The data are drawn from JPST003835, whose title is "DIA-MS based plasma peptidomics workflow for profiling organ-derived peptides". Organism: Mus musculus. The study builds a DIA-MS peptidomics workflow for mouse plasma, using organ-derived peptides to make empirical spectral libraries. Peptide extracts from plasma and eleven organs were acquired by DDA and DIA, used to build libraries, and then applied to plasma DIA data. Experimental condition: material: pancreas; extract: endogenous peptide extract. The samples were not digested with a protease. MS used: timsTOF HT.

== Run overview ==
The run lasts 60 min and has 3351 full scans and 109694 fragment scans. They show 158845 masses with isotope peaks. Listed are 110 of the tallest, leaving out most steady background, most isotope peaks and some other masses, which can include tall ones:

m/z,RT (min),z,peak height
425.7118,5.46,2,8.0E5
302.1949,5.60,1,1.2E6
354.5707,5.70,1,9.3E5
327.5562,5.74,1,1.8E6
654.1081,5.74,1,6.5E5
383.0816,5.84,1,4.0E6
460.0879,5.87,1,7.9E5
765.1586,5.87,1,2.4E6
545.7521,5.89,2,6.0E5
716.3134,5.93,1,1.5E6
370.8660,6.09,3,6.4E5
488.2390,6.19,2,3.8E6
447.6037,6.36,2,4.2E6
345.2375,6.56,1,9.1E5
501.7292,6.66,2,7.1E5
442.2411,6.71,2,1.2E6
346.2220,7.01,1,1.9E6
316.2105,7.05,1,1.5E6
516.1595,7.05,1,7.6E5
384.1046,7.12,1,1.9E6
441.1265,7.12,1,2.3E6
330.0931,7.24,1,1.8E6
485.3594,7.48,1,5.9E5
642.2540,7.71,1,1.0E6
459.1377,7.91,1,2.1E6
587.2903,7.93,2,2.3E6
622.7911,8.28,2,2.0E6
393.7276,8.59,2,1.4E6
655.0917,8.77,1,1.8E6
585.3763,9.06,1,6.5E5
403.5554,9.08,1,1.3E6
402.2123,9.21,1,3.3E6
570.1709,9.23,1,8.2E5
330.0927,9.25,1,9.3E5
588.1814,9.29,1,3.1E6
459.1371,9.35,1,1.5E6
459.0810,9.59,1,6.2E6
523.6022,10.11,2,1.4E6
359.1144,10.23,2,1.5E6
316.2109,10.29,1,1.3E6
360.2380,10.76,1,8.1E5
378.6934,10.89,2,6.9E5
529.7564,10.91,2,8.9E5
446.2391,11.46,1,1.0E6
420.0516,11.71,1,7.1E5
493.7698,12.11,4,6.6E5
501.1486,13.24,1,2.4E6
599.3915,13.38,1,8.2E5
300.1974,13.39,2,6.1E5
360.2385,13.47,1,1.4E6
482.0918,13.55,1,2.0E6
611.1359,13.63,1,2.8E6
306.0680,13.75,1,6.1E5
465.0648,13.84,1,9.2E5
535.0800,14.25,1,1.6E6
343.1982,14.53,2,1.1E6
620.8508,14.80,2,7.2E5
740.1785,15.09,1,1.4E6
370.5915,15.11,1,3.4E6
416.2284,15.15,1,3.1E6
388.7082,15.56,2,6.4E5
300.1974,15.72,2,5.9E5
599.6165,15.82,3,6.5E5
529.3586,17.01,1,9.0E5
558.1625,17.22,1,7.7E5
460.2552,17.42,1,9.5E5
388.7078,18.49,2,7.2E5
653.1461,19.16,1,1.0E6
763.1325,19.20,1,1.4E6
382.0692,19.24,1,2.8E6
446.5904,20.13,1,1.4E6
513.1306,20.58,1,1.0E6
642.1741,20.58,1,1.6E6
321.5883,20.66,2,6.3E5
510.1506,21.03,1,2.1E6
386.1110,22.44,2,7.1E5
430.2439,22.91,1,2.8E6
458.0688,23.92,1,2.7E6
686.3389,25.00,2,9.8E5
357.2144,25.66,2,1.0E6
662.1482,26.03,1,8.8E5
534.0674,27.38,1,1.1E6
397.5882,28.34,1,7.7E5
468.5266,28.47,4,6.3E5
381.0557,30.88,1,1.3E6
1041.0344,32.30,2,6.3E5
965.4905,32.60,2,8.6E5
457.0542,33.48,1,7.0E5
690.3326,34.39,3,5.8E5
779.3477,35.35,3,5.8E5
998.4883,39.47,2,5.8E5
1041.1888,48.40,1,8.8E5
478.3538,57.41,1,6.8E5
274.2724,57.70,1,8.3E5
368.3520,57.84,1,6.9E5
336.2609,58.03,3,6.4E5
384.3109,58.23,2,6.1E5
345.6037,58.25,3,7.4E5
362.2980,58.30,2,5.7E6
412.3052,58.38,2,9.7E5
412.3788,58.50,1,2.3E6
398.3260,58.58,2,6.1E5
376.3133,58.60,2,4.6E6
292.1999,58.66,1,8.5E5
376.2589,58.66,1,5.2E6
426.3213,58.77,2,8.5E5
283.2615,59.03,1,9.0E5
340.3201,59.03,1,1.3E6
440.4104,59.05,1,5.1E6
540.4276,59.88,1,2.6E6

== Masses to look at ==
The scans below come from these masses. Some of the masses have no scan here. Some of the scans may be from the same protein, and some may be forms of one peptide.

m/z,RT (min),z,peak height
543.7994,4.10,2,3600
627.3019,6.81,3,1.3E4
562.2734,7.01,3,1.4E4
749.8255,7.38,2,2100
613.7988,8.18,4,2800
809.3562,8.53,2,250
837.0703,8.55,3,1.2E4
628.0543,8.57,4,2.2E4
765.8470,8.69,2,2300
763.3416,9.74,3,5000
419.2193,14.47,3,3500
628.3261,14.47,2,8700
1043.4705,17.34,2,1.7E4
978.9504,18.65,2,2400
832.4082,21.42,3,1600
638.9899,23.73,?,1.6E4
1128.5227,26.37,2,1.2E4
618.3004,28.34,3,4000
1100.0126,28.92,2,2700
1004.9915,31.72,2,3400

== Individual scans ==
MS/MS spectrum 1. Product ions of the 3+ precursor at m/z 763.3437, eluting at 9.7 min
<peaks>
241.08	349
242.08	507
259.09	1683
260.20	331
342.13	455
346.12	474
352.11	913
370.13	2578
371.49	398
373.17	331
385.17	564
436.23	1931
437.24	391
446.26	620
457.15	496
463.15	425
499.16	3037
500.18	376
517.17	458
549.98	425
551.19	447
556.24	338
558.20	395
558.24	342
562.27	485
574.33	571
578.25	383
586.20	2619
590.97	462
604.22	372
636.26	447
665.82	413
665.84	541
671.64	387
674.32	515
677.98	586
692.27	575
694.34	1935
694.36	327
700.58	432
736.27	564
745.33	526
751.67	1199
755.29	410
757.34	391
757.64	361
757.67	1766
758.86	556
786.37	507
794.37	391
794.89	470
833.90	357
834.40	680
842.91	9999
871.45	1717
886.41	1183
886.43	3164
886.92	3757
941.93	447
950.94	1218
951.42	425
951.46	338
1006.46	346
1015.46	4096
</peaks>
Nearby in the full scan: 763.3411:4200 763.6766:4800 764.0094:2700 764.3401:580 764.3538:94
Likeliest peptide: EEEESPAEGSKDEPAEQGELK
Estimated confidence: firm, 99%
From: Hypoxia up-regulated protein 1 (Hyou1, Q9JKR6)
Matched peaks: 241.08 = b_2-H2O; 259.09 = b_2; 260.20 = y_2; 342.13 = internal DEP; 346.12 = internal EES; 370.13 = b_3-H2O; 385.17 = internal ESPA; 436.23 = y_8++; 446.26 = y_4; 499.16 = b_4-H2O; 517.17 = b_4; 574.33 = y_5; 578.25 = b_11-H2O++; 586.20 = b_5-H2O; 604.22 = b_5; 636.26 = b_12-NH3++; 665.82 = y_12++; 694.34 = y_13++; 757.34 = precursor-H2O+++; 757.67 = precursor-NH3+++; 758.86 = y_14++; 794.37 = y_15++; 833.90 = y_16-H2O++; 834.40 = y_16-NH3++; 842.91 = y_16++; 871.45 = y_8; 886.43 = y_17++; 886.92 = y_17++ isotope; 941.93 = y_18-H2O++; 950.94 = y_18++; 1006.46 = y_19-H2O++; 1015.46 = y_19++

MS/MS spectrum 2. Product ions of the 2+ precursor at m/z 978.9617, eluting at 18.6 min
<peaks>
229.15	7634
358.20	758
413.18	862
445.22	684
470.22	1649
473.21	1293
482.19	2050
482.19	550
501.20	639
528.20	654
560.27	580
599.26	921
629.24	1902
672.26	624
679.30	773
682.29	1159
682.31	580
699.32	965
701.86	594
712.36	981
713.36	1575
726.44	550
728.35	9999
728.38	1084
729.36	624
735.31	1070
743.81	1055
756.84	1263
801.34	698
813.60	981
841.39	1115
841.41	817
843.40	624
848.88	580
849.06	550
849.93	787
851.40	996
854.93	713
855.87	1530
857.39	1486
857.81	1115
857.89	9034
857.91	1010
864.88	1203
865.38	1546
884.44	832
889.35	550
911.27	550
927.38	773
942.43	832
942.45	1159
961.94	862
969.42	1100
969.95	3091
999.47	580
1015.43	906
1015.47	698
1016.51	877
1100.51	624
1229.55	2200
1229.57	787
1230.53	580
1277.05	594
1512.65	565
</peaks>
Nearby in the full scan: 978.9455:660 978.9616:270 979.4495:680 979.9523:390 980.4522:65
Likeliest peptide: LEPDKEETGTEPADSEPL
Estimated confidence: good, 90%
From: Hypoxia up-regulated protein 1 (Hyou1, Q9JKR6)
Matched peaks: 229.15 = y_2; 358.20 = y_3; 445.22 = y_4; 470.22 = internal EPDK; 560.27 = y_5; 699.32 = b_13++; 712.36 = b_6; 728.35 = y_7; 756.84 = b_14++; 841.39 = b_7; 848.88 = y_16-H2O++; 855.87 = b_16-H2O++; 857.39 = y_8; 857.89 = y_16++; 864.88 = b_16++; 865.38 = b_16++ isotope; 942.45 = b_8; 969.95 = precursor-H2O++; 999.47 = b_9; 1015.47 = y_10; 1100.51 = b_10; 1229.55 = b_11; 1512.65 = b_14

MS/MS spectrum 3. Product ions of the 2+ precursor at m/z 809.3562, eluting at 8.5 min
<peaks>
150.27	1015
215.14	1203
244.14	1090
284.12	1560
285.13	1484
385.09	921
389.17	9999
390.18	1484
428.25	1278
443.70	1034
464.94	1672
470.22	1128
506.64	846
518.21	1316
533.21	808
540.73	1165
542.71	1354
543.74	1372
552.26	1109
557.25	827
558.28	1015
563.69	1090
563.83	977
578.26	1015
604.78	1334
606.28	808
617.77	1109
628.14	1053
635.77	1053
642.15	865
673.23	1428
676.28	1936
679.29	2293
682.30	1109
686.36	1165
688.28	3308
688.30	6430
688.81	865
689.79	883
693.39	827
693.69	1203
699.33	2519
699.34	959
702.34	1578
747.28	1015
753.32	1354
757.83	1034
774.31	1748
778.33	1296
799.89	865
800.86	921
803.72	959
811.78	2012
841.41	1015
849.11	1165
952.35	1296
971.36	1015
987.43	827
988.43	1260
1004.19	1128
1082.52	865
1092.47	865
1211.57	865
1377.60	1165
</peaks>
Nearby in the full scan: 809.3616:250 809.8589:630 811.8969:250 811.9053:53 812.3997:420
Likeliest peptide: LEPDKEETGTEPADS
Estimated confidence: good, 85%
From: Hypoxia up-regulated protein 1 (Hyou1, Q9JKR6)
Matched peaks: 215.14 = a_2; 284.12 = internal PAD; 389.17 = y_4; 470.22 = internal EPDK; 518.21 = y_5; 606.28 = b_11-H2O++; 676.28 = y_7; 679.29 = y_13-H2O++; 688.30 = y_13++; 699.33 = b_13++; 841.41 = b_7

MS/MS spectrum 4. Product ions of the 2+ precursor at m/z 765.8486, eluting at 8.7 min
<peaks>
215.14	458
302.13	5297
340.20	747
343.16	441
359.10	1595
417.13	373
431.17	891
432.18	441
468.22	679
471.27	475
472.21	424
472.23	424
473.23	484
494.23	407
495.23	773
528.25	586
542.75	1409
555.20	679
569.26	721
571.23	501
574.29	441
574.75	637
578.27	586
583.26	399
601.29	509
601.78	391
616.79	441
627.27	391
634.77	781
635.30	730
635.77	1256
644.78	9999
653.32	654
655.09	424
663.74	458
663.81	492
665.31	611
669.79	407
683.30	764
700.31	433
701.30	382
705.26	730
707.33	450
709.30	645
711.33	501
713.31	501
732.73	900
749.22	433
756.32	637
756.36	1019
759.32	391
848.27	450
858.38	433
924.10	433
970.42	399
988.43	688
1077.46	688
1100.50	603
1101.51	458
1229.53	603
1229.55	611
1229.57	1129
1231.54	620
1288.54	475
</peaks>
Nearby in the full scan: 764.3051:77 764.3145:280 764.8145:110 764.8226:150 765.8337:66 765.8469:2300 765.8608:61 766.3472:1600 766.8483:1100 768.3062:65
Compared with scan 2, this peptide measures about 426.23 Da lighter. Shared peaks include that scan's b_10 and b_11. Shifted by that mass, divided by the ion's charge: scan 2's y_8 to 431.17 (y_4 here), y_16++ to 644.78 (y_12++ here).
Likeliest peptide: LEPDKEETGTEPAD
Estimated confidence: good, 90%
From: Hypoxia up-regulated protein 1 (Hyou1, Q9JKR6)
Matched peaks: 215.14 = a_2; 302.13 = y_3; 431.17 = y_4; 571.23 = y_6-H2O; 635.77 = y_12-H2O++; 644.78 = y_12++; 663.81 = b_12++; 700.31 = internal PDKEET; 709.30 = y_13++; 1100.50 = b_10; 1229.55 = b_11; 1288.54 = y_12

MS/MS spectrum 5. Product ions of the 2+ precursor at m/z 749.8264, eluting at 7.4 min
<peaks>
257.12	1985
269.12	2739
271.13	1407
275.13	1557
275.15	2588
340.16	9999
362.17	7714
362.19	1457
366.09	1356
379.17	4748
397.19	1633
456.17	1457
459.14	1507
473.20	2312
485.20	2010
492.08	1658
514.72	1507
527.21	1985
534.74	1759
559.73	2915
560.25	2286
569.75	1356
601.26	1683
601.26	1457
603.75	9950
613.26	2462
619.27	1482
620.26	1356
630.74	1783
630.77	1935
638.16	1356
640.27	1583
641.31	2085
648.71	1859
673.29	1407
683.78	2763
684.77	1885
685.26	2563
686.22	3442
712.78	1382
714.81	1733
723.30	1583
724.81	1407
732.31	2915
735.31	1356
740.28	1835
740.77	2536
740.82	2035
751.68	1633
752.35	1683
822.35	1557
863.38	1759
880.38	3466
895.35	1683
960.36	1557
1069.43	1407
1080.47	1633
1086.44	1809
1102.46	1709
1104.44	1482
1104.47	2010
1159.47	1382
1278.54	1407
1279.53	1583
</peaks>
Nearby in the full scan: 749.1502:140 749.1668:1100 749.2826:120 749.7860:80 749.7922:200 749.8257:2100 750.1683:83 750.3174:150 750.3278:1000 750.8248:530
Likeliest peptide: GGPGAGPEQEEQSAGQ
Estimated confidence: good, 90%
From: Hypoxia up-regulated protein 1 (Hyou1, Q9JKR6)
Matched peaks: 257.12 = y_3-H2O; 269.12 = b_4; 340.16 = b_5; 362.17 = y_4; 379.17 = b_6-H2O; 397.19 = b_6; 473.20 = y_5-NH3; 601.26 = y_6-H2O; 619.27 = y_6; 740.82 = precursor-H2O++; 880.38 = b_10; 1102.46 = y_10; 1159.47 = y_11; 1278.54 = b_14-NH3; 1279.53 = b_14-NH3 isotope

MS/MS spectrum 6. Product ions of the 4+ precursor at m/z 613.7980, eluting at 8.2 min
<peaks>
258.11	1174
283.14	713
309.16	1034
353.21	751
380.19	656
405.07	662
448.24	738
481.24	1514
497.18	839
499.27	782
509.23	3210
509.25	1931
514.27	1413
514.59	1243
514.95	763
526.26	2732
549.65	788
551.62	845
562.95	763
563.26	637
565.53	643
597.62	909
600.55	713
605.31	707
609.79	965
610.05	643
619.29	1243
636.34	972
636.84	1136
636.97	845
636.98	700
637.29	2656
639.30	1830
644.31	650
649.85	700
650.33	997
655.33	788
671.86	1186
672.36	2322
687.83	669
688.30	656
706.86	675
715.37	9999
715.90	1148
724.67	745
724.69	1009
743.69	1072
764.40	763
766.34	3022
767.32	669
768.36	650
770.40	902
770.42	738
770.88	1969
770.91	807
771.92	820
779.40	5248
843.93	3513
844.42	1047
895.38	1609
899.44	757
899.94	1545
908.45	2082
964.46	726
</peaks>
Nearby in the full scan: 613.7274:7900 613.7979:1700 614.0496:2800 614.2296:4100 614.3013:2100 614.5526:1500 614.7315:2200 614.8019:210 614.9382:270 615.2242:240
Likeliest peptide: PGAGPEQEEQSAGQKRPSKNDEL
Estimated confidence: good, 90%
From: Hypoxia up-regulated protein 1 (Hyou1, Q9JKR6)
Matched peaks: 258.11 = internal EQ; 283.14 = b_4; 380.19 = b_5; 448.24 = y_12+++; 481.24 = a_6; 509.23 = b_6; 562.95 = y_15+++; 619.29 = b_7-H2O; 636.34 = y_11++; 636.84 = y_11++ isotope; 637.29 = b_7; 671.86 = y_12++; 688.30 = y_6-NH3; 706.86 = y_13-NH3++; 715.37 = y_13++; 766.34 = b_8; 770.40 = y_14-H2O++; 770.88 = y_14-NH3++; 779.40 = y_14++; 843.93 = y_15++; 895.38 = b_9; 899.44 = y_16-H2O++; 899.94 = y_16-NH3++; 908.45 = y_16++

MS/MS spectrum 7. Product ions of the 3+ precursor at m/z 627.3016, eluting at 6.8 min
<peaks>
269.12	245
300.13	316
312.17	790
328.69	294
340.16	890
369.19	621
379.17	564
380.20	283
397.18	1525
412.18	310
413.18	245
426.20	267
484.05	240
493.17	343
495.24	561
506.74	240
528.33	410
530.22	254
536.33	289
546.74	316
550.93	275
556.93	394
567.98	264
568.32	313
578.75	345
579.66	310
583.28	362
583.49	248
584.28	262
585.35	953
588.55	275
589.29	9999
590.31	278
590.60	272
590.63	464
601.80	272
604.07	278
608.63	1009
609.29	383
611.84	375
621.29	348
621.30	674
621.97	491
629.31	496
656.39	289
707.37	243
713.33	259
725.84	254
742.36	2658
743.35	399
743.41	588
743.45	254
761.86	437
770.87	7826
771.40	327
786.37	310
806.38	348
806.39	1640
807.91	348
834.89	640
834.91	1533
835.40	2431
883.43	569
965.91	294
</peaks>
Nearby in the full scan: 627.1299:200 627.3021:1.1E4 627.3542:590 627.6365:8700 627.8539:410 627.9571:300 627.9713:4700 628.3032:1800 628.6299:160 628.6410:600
Compared with scan 5, this peptide measures about 381.24 Da heavier. Shared peaks include scan 5's b_4, b_5 and b_6. Moved by the same mass: scan 5's y_4 to 743.41 (y_7 here).
Likeliest peptide: GGPGAGPEQEEQSAGQKRP
Estimated confidence: firm, 99%
From: Hypoxia up-regulated protein 1 (Hyou1, Q9JKR6)
Matched peaks: 269.12 = b_4; 312.17 = a_5; 328.69 = y_6++; 340.16 = b_5; 369.19 = a_6; 379.17 = b_6-H2O; 397.18 = b_6; 412.18 = internal GPEQ; 528.33 = y_4; 568.32 = y_5-NH3; 585.35 = y_5; 589.29 = y_17+++; 621.30 = precursor-H2O+++; 629.31 = y_11++; 656.39 = y_6; 742.36 = y_13++; 743.41 = y_7; 761.86 = y_14-H2O++; 770.87 = y_14++; 806.39 = y_15++; 834.91 = y_16++; 835.40 = y_16++ isotope; 883.43 = y_17++

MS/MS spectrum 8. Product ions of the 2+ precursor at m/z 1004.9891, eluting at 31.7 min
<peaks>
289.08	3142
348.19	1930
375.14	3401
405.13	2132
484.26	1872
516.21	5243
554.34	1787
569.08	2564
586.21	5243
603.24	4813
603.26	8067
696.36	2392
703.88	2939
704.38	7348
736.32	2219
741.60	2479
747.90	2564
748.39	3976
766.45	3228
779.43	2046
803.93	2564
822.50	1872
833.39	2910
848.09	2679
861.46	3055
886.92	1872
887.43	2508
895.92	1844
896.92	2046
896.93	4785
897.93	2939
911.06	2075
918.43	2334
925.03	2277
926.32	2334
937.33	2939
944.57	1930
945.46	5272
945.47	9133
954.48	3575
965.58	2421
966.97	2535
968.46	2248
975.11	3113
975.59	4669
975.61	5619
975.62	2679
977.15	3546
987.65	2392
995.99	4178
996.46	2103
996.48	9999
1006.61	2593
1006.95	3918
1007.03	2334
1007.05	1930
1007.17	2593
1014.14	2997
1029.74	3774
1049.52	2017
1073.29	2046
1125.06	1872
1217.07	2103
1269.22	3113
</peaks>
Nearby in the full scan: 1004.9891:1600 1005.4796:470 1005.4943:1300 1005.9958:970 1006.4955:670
Likeliest peptide: [+42.0106]-MDNLSPEEVQLRAHQVT
Estimated confidence: good, 90%
From: Synaptosomal-associated protein 23 (Snap23, O09044)
Matched peaks: 289.08 = b_2; 375.14 = a_3; 484.26 = y_4; 516.21 = b_4; 586.21 = b_5-NH3; 603.24 = b_5; 703.88 = y_12++; 803.93 = y_14++; 886.92 = b_15-H2O++; 887.43 = b_15-H2O++ isotope; 895.92 = b_15++; 945.46 = b_16++; 995.99 = precursor-H2O++; 996.48 = precursor-NH3++

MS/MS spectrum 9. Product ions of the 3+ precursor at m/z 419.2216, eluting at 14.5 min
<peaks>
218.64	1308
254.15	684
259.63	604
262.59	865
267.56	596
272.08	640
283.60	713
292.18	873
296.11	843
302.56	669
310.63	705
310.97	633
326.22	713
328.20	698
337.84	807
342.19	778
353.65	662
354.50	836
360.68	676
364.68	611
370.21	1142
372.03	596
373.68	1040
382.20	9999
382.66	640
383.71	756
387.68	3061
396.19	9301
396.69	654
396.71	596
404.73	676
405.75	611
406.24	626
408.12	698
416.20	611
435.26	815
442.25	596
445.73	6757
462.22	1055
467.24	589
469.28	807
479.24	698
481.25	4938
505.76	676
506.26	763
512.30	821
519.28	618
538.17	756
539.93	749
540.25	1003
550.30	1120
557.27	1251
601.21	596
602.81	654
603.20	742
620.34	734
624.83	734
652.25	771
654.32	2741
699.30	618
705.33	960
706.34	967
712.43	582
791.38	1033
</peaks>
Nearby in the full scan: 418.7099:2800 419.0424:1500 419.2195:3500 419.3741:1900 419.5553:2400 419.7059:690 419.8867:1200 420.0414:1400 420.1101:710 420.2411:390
Likeliest peptide: KQADNPHVALY
Estimated confidence: good, 95%
From: Hypoxia up-regulated protein 1 (Hyou1, Q9JKR6)
Matched peaks: 328.20 = b_3; 387.68 = b_7-NH3++; 396.19 = b_7++; 445.73 = b_8++; 481.25 = b_9++; 540.25 = b_5-NH3; 557.27 = b_5; 654.32 = b_6; 791.38 = b_7

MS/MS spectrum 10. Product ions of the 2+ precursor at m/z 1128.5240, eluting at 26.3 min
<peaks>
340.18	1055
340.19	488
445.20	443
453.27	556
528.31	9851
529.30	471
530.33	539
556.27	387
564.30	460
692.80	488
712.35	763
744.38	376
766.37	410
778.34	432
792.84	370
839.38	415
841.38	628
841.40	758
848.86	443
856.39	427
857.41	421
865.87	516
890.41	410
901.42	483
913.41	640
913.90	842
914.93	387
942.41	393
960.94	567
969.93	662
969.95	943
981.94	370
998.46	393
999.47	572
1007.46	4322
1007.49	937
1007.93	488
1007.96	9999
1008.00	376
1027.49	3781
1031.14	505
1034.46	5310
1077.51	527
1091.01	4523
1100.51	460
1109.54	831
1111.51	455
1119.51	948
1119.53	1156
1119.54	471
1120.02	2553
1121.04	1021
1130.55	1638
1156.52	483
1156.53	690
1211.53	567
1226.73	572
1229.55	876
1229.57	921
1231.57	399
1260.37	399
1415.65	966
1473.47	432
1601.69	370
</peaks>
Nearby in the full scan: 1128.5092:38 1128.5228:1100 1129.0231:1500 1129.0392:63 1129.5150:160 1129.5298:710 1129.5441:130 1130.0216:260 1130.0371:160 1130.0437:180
Compared with scan 2, the neutral mass is about 299.12 Da heavier. Shared peaks include that scan's b_6, b_7, b_9, b_10 and b_11. Moved by the same mass, divided by the ion's charge: scan 2's y_7 to 1027.49 (y_10 here), y_8 to 1156.53 (y_11 here), y_16++ to 1007.46 (y_19++ here).
Likeliest peptide: LEPDKEETGTEPADSEPLELG
Estimated confidence: firm, 99%
From: Hypoxia up-regulated protein 1 (Hyou1, Q9JKR6)
Matched peaks: 340.18 = b_3; 453.27 = internal PLEL; 528.31 = y_5; 712.35 = b_6; 744.38 = y_7; 841.40 = b_7; 901.42 = y_17++; 913.41 = b_17++; 913.90 = b_17++ isotope; 960.94 = b_18-H2O++; 969.95 = b_18++; 998.46 = y_19-H2O++; 999.47 = b_9; 1007.46 = y_19++; 1007.96 = y_19++ isotope; 1027.49 = y_10; 1034.46 = b_19++; 1091.01 = b_20++; 1100.51 = b_10; 1119.53 = precursor-H2O++; 1120.02 = precursor-NH3++; 1156.53 = y_11; 1211.53 = b_11-H2O; 1229.55 = b_11; 1415.65 = y_14

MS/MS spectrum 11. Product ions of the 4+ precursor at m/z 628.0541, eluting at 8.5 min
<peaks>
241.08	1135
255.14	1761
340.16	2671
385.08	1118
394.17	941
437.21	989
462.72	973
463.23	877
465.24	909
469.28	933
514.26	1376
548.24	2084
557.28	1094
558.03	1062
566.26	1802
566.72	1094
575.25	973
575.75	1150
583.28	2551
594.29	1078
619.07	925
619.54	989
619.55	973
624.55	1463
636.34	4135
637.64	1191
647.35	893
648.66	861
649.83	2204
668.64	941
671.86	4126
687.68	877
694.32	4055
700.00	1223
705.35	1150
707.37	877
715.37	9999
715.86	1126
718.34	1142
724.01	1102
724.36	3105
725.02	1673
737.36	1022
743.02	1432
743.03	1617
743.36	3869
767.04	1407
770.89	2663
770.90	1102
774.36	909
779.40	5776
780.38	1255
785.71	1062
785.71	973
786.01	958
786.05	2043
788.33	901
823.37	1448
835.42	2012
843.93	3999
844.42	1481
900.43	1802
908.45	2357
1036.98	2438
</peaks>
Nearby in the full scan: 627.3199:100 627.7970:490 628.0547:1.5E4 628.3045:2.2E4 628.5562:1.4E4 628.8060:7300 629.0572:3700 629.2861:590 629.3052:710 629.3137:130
Relative to scan 6, the neutral mass is about 57.02 Da heavier. Shared peaks include scan 6's y_11++, y_12++, y_13++, y_14++, y_15++ and y_16++. Moved by the same mass: scan 6's b_4 to 340.16 (b_5 here), b_5 to 437.21 (b_6 here), b_6 to 566.26 (b_7 here), b_7 to 694.32 (b_8 here), b_8 to 823.37 (b_9 here).
Likeliest peptide: GPGAGPEQEEQSAGQKRPSKNDEL
Estimated confidence: good, 95%
From: Hypoxia up-regulated protein 1 (Hyou1, Q9JKR6)
Matched peaks: 340.16 = b_5; 437.21 = b_6; 548.24 = b_7-H2O; 566.26 = b_7; 636.34 = y_11++; 648.66 = y_17+++; 671.86 = y_12++; 694.32 = b_8; 705.35 = y_6; 715.37 = y_13++; 724.01 = y_19+++; 743.02 = y_20+++; 770.89 = y_14-NH3++; 779.40 = y_14++; 785.71 = y_22+++; 786.05 = y_22+++ isotope; 823.37 = b_9; 835.42 = y_15-NH3++; 843.93 = y_15++; 908.45 = y_16++

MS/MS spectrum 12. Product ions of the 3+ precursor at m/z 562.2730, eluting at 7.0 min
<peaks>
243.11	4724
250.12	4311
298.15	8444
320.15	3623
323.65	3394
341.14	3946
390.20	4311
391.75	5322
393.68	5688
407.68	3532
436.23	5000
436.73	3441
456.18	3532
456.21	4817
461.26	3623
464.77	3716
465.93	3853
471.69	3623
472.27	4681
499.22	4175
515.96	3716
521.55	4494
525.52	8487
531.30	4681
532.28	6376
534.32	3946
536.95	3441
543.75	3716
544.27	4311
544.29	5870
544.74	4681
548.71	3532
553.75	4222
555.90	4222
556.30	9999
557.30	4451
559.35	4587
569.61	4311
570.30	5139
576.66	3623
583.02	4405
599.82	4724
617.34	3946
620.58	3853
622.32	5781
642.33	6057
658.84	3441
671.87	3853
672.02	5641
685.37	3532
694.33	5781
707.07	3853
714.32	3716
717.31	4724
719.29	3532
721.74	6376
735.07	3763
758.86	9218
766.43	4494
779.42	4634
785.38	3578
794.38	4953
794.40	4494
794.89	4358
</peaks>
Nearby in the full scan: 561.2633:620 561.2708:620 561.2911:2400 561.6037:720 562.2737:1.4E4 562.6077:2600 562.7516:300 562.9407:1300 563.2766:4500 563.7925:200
Against scan 1, this peptide measures about 603.21 Da lighter. Recurring here: that scan's y_8++, y_13++, y_14++ and y_15++.
Likeliest peptide: PAEGSKDEPAEQGELK
Estimated confidence: good, 90%
From: Hypoxia up-regulated protein 1 (Hyou1, Q9JKR6)
Matched peaks: 407.68 = b_8++; 436.23 = y_8++; 456.21 = b_9++; 556.30 = y_5-H2O; 557.30 = y_5-NH3; 570.30 = b_6; 622.32 = y_11++; 694.33 = y_13++; 758.86 = y_14++; 785.38 = y_15-H2O++; 794.38 = y_15++

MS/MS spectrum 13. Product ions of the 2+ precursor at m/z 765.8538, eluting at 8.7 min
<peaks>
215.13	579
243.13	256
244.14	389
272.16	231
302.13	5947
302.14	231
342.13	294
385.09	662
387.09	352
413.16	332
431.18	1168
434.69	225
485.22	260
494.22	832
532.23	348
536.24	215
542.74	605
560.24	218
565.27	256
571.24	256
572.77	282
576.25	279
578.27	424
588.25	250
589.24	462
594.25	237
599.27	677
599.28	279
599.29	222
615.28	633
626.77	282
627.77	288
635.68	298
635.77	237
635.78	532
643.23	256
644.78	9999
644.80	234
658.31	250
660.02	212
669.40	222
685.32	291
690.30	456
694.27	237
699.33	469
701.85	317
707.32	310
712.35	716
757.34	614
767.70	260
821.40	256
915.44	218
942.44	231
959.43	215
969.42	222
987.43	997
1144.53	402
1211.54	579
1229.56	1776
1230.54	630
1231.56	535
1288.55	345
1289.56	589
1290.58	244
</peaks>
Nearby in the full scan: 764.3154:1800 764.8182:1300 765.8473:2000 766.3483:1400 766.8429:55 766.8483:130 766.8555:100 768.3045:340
The same precursor as scan 4 and at about the same time. Recurring here: that scan's b_11, y_3, y_4, y_12 and y_12++.
Likeliest peptide: LEPDKEETGTEPAD
Estimated confidence: good, 90%
From: Hypoxia up-regulated protein 1 (Hyou1, Q9JKR6)
Matched peaks: 243.13 = b_2; 302.13 = y_3; 342.13 = internal EPD; 413.16 = y_4-H2O; 431.18 = y_4; 532.23 = y_5; 571.24 = y_6-H2O; 589.24 = y_6; 599.27 = internal PDKEE; 615.28 = b_11++; 635.78 = y_12-H2O++; 644.78 = y_12++; 690.30 = y_7; 699.33 = b_13++; 712.35 = b_6; 757.34 = precursor-NH3++; 942.44 = b_8; 1211.54 = b_11-H2O; 1229.56 = b_11; 1288.55 = y_12

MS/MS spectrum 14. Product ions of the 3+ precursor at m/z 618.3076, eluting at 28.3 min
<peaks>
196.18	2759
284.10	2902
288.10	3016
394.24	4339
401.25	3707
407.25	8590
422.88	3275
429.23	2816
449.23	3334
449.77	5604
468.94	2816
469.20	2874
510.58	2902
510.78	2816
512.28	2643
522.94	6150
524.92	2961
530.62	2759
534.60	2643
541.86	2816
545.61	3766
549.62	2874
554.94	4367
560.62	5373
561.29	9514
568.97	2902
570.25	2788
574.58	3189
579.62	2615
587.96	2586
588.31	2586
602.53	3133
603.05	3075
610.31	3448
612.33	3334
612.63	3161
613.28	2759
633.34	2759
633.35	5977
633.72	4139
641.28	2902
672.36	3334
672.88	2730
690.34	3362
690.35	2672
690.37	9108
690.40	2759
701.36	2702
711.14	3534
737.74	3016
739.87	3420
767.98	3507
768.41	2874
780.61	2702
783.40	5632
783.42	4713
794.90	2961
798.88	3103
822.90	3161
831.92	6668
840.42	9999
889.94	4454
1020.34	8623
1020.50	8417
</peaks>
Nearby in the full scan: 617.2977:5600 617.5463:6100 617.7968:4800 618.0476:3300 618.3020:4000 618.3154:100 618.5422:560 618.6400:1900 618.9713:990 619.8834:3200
Likeliest peptide: [+42.0106]-MNWNKGGPGTKRGFGFG
Estimated confidence: good, 90%
From: ATP-dependent RNA helicase DDX42 (Ddx42, Q810A7)
Matched peaks: 288.10 = b_2; 512.28 = y_10++; 560.62 = y_16+++; 612.63 = precursor-NH3+++; 633.35 = y_13++; 690.37 = y_14++; 768.41 = y_7; 783.40 = y_15++; 831.92 = y_16-NH3++; 840.42 = y_16++

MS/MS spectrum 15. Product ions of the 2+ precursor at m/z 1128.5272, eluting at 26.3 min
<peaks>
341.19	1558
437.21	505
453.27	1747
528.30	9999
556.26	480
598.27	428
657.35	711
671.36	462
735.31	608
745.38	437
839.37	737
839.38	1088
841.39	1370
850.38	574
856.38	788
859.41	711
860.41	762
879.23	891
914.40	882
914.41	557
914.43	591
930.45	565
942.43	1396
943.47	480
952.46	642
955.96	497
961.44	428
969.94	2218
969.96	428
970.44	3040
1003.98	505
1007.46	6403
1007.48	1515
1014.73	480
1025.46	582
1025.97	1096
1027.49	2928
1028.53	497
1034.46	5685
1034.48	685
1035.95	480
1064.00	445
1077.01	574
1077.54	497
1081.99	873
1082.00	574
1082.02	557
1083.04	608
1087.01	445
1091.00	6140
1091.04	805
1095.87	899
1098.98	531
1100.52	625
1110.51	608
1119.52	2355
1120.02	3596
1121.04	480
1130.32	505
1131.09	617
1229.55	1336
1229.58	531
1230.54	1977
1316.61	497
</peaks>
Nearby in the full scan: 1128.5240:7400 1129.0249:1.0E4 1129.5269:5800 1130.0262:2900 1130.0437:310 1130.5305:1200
The same precursor as scan 10 and at about the same time. The peaks in common include that scan's b_7, b_11, b_18++, b_19++, b_20++, y_5, y_10 and y_19++.
Likeliest peptide: LEPDKEETGTEPADSEPLELG
Estimated confidence: firm, 99%
From: Hypoxia up-regulated protein 1 (Hyou1, Q9JKR6)
Matched peaks: 437.21 = b_4-H2O; 453.27 = internal PLEL; 528.30 = y_5; 657.35 = y_6; 841.39 = b_7; 859.41 = y_8; 860.41 = y_8 isotope; 930.45 = y_9; 942.43 = b_8; 961.44 = b_18-NH3++; 969.94 = b_18++; 970.44 = b_18++ isotope; 1007.46 = y_19++; 1025.46 = b_19-H2O++; 1025.97 = b_19-H2O++ isotope; 1027.49 = y_10; 1034.46 = b_19++; 1082.00 = b_20-H2O++; 1091.00 = b_20++; 1119.52 = precursor-H2O++; 1120.02 = precursor-NH3++; 1229.55 = b_11; 1230.54 = b_11 isotope

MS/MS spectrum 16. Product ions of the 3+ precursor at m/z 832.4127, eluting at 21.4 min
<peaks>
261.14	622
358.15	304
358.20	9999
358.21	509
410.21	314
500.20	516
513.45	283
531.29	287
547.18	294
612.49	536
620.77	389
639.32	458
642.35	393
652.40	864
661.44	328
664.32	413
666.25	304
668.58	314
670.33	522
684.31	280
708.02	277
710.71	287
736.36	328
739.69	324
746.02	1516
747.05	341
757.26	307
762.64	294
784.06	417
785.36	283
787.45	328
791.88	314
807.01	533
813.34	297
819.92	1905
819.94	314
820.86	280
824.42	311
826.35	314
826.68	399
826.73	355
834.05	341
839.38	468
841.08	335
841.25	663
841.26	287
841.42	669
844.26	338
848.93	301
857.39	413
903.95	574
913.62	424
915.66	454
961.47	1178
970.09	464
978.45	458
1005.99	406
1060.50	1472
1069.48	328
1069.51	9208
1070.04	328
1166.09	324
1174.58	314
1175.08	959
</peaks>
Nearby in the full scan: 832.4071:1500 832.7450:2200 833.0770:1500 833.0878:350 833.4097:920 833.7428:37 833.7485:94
Likeliest peptide: AKPILEPDKEETGTEPADSEPLE
Estimated confidence: good, 90%
From: Hypoxia up-regulated protein 1 (Hyou1, Q9JKR6)
Matched peaks: 261.14 = y_2; 358.20 = y_3; 500.20 = internal PADSE; 652.40 = b_6; 819.92 = b_15++; 826.73 = precursor-NH3+++; 839.38 = y_8-H2O; 857.39 = y_8; 903.95 = b_17++; 961.47 = b_18++; 1060.50 = b_20-H2O++; 1069.48 = y_10-H2O; 1069.51 = b_20++; 1166.09 = b_22-NH3++; 1174.58 = b_22++

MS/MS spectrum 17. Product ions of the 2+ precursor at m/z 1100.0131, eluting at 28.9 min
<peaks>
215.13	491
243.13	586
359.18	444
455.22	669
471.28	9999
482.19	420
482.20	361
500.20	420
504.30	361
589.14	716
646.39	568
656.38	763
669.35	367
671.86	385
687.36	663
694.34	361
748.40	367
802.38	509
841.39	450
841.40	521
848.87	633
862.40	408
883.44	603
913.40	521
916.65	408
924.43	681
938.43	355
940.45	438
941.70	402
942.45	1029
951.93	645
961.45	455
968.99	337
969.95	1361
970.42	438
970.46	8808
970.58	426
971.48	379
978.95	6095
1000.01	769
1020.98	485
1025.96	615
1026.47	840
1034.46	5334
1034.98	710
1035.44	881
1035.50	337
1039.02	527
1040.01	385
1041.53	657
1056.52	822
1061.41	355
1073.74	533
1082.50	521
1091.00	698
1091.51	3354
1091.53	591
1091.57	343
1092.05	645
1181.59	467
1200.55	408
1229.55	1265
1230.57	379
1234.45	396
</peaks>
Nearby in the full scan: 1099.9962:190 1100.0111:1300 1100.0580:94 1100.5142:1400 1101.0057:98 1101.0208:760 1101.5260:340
Compared with scan 10, the neutral mass is about 57.02 Da lighter. Shared peaks include that scan's b_7, b_11, b_17++, b_18++ and b_19++. Shifted by that mass, divided by the ion's charge: that scan's b_9 to 942.45 (b_8 here), y_5 to 471.28 (y_4 here), y_7 to 687.36 (y_6 here), y_10 to 970.46 (y_9 here), y_19++ to 978.95 (y_18++ here).
Likeliest peptide: LEPDKEETGTEPADSEPLEL
Estimated confidence: firm, 99%
From: Hypoxia up-regulated protein 1 (Hyou1, Q9JKR6)
Matched peaks: 243.13 = b_2; 455.22 = b_4; 471.28 = y_4; 500.20 = internal PADSE; 669.35 = y_6-H2O; 687.36 = y_6; 694.34 = b_6-H2O; 802.38 = y_7; 841.39 = b_7; 913.40 = b_17++; 924.43 = b_8-H2O; 942.45 = b_8; 969.95 = b_18++; 970.46 = y_9; 978.95 = y_18++; 1025.96 = b_19-NH3++; 1034.46 = b_19++; 1082.50 = b_10-H2O; 1091.00 = precursor-H2O++; 1091.51 = precursor-NH3++; 1200.55 = y_11; 1229.55 = b_11

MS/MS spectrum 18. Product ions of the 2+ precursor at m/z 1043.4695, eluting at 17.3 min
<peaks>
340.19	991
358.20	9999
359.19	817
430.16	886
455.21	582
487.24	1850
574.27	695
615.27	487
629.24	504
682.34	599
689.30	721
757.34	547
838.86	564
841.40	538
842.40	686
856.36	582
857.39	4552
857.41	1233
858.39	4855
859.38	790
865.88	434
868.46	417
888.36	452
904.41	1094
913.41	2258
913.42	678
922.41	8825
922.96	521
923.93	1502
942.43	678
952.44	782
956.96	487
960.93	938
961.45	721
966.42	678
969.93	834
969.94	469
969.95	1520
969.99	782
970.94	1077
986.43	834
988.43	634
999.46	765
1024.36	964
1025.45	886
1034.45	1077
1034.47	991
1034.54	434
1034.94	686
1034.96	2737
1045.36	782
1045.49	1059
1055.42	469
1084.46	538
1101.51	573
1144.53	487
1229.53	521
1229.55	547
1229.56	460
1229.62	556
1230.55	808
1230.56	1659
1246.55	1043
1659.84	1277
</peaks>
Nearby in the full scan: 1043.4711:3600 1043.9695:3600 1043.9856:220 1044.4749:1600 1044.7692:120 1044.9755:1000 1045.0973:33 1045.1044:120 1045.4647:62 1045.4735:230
Against scan 17, the neutral mass is about 113.09 Da lighter. Recurring here: scan 17's b_4, b_7, b_8, b_11, b_17++ and b_18++. Moved by the same mass, divided by the ion's charge: scan 17's y_4 to 358.20 (y_3 here), y_6 to 574.27 (y_5 here), y_7 to 689.30 (y_6 here), y_9 to 857.39 (y_8 here), y_18++ to 922.41 (y_17++ here).
Likeliest peptide: LEPDKEETGTEPADSEPLE
Estimated confidence: firm, 99%
From: Hypoxia up-regulated protein 1 (Hyou1, Q9JKR6)
Matched peaks: 340.19 = b_3; 358.20 = y_3; 455.21 = b_4; 487.24 = y_4; 574.27 = y_5; 615.27 = b_11++; 689.30 = y_6; 841.40 = b_7; 856.36 = b_16-NH3++; 857.39 = y_8; 858.39 = y_8 isotope; 904.41 = b_17-H2O++; 913.41 = b_17++; 922.41 = y_17++; 942.43 = b_8; 960.93 = b_18-H2O++; 969.94 = b_18++; 986.43 = y_9; 999.46 = b_9; 1034.47 = precursor-H2O++; 1034.96 = precursor-NH3++; 1229.55 = b_11; 1230.55 = b_11 isotope

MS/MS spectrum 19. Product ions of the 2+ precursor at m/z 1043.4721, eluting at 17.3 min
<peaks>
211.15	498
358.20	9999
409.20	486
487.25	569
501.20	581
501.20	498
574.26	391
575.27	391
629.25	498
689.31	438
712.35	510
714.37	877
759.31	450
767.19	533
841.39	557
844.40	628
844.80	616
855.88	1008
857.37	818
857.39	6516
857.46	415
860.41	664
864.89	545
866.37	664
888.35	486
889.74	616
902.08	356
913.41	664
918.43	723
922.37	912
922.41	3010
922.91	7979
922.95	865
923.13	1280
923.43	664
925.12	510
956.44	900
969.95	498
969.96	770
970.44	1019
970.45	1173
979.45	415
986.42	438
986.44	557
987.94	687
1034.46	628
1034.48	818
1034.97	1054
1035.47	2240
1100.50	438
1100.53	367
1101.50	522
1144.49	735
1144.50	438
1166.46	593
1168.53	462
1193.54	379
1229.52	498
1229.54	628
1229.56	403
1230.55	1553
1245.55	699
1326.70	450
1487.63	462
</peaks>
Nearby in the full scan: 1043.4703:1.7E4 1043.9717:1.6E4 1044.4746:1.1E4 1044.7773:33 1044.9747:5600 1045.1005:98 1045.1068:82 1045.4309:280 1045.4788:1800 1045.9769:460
Same precursor as scan 18 and at about the same time. Recurring here: that scan's b_17++, b_18++, y_3, y_5, y_6, y_8, y_9 and y_17++.
Likeliest peptide: LEPDKEETGTEPADSEPLE
Estimated confidence: firm, 99%
From: Hypoxia up-regulated protein 1 (Hyou1, Q9JKR6)
Matched peaks: 358.20 = y_3; 574.26 = y_5; 689.31 = y_6; 712.35 = b_6; 841.39 = b_7; 855.88 = b_16-H2O++; 857.39 = y_8; 864.89 = b_16++; 913.41 = b_17++; 922.41 = y_17++; 969.95 = b_18++; 986.44 = y_9; 1034.46 = precursor-H2O++; 1034.97 = precursor-NH3++; 1035.47 = precursor-NH3++ isotope; 1100.50 = b_10; 1101.50 = b_10 isotope; 1144.50 = y_11; 1229.56 = b_11; 1245.55 = y_12

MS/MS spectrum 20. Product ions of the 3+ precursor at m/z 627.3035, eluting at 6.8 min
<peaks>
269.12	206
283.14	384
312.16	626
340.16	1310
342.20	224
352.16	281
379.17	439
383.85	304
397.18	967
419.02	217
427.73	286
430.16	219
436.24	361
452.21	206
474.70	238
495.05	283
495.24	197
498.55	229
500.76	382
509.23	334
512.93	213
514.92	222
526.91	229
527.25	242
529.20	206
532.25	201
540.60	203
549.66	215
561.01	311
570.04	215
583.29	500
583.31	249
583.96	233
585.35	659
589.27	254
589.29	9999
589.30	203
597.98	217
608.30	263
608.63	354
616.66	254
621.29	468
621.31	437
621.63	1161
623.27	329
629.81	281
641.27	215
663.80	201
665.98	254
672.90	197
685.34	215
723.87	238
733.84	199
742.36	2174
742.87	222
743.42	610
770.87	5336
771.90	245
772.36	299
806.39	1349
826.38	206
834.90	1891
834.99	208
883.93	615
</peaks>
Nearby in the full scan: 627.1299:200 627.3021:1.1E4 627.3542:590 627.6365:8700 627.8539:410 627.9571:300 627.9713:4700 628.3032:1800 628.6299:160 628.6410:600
Same precursor as scan 7 and at about the same time. Shared peaks include that scan's b_6, y_5, y_7, y_13++, y_14++, y_15++, y_16++ and y_17+++.
Likeliest peptide: GGPGAGPEQEEQSAGQKRP
Estimated confidence: firm, 99%
From: Hypoxia up-regulated protein 1 (Hyou1, Q9JKR6)
Matched peaks: 269.12 = b_4; 283.14 = internal GPGA; 340.16 = b_5; 379.17 = b_6-H2O; 397.18 = b_6; 427.73 = y_8-NH3++; 436.24 = y_8++; 500.76 = y_9++; 509.23 = internal PGAGPE; 585.35 = y_5; 589.29 = y_17+++; 608.30 = y_18+++; 608.63 = y_18+++ isotope; 621.29 = precursor-H2O+++; 621.63 = precursor-NH3+++; 623.27 = b_8; 733.84 = y_13-NH3++; 742.36 = y_13++; 743.42 = y_7; 770.87 = y_14++; 806.39 = y_15++; 826.38 = y_16-NH3++; 834.90 = y_16++

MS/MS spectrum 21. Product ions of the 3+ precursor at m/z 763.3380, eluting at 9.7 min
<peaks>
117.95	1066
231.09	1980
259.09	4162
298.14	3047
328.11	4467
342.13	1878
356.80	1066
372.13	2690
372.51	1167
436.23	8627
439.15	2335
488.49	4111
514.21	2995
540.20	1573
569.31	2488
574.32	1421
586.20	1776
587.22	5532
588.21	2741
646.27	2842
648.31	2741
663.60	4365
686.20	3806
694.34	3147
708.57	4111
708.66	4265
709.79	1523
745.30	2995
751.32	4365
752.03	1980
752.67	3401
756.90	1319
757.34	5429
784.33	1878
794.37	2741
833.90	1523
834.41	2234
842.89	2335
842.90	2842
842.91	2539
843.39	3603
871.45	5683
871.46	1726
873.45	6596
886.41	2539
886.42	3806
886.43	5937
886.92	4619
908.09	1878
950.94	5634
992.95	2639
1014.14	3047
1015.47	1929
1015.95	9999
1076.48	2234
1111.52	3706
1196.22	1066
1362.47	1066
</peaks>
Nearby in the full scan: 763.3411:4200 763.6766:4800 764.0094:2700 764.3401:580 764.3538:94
Same precursor as scan 1 and at about the same time. The peaks in common include that scan's y_8, y_8++, y_13++, y_15++, y_16++, y_17++, y_18++ and y_19++.
Likeliest peptide: EEEESPAEGSKDEPAEQGELK
Estimated confidence: good, 90%
From: Hypoxia up-regulated protein 1 (Hyou1, Q9JKR6)
Matched peaks: 259.09 = b_2; 298.14 = internal PAE; 342.13 = internal DEP; 436.23 = y_8++; 574.32 = y_5; 586.20 = b_5-H2O; 694.34 = y_13++; 757.34 = precursor-H2O+++; 784.33 = b_15-H2O++; 794.37 = y_15++; 833.90 = y_16-H2O++; 842.90 = y_16++; 871.45 = y_8; 886.42 = y_17++; 886.92 = y_17++ isotope; 950.94 = y_18++; 1015.47 = y_19++

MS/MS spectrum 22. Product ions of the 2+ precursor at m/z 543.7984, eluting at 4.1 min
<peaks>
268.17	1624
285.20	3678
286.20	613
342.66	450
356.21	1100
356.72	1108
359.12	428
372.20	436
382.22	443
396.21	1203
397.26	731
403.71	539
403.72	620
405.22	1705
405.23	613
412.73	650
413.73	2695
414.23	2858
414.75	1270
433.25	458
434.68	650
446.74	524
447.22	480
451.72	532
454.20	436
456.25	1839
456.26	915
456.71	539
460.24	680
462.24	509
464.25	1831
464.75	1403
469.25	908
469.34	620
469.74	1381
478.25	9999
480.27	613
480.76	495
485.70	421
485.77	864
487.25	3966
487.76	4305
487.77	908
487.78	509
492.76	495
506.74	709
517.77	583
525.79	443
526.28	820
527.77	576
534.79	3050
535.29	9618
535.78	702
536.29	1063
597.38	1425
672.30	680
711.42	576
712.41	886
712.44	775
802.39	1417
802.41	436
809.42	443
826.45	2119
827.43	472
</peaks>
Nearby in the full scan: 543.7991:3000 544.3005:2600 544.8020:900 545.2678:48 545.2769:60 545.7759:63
Likeliest peptide: KRPSKNDEL
Estimated confidence: firm, 99%
From: Hypoxia up-regulated protein 1 (Hyou1, Q9JKR6)
Matched peaks: 268.17 = b_2-NH3; 285.20 = b_2; 356.21 = b_6++; 359.12 = internal NDE; 405.22 = b_7-NH3++; 413.73 = b_7++; 414.23 = b_7++ isotope; 469.25 = b_8-H2O++; 469.74 = b_8-NH3++; 478.25 = b_8++; 534.79 = precursor-H2O++; 535.29 = precursor-NH3++; 597.38 = b_5; 711.42 = b_6; 802.39 = y_7; 809.42 = b_7-NH3; 826.45 = b_7

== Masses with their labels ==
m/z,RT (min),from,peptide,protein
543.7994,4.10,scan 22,KRPSKNDEL,Hyou1
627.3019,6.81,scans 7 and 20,GGPGAGPEQEEQSAGQKRP,Hyou1
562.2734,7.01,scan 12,PAEGSKDEPAEQGELK,Hyou1
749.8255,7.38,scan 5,GGPGAGPEQEEQSAGQ,Hyou1
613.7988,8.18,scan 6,PGAGPEQEEQSAGQKRPSKNDEL,Hyou1
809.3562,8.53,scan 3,LEPDKEETGTEPADS,Hyou1
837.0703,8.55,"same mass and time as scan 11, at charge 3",GPGAGPEQEEQSAGQKRPSKNDEL,Hyou1
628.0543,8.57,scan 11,GPGAGPEQEEQSAGQKRPSKNDEL,Hyou1
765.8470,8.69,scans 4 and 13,LEPDKEETGTEPAD,Hyou1
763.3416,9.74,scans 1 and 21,EEEESPAEGSKDEPAEQGELK,Hyou1
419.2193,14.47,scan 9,KQADNPHVALY,Hyou1
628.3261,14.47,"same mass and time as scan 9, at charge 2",KQADNPHVALY,Hyou1
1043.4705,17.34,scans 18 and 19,LEPDKEETGTEPADSEPLE,Hyou1
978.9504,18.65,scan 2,LEPDKEETGTEPADSEPL,Hyou1
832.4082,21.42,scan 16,AKPILEPDKEETGTEPADSEPLE,Hyou1
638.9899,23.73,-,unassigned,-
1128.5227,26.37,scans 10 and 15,LEPDKEETGTEPADSEPLELG,Hyou1
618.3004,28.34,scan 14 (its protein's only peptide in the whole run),[+42.0106]-MNWNKGGPGTKRGFGFG,Ddx42 (rests on one peptide)
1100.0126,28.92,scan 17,LEPDKEETGTEPADSEPLEL,Hyou1
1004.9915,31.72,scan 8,[+42.0106]-MDNLSPEEVQLRAHQVT,Snap23

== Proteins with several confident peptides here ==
- Scans 1, 2, 3, 4, 5, 6, 7, 9, 10, 11, 12, 13, 15, 16, 17, 18, 19, 20, 21 and 22: 15 peptides of Hypoxia up-regulated protein 1 (Hyou1, Q9JKR6). These scans cover residues 106-116, 603-623 and 951-999 of its 999 residues.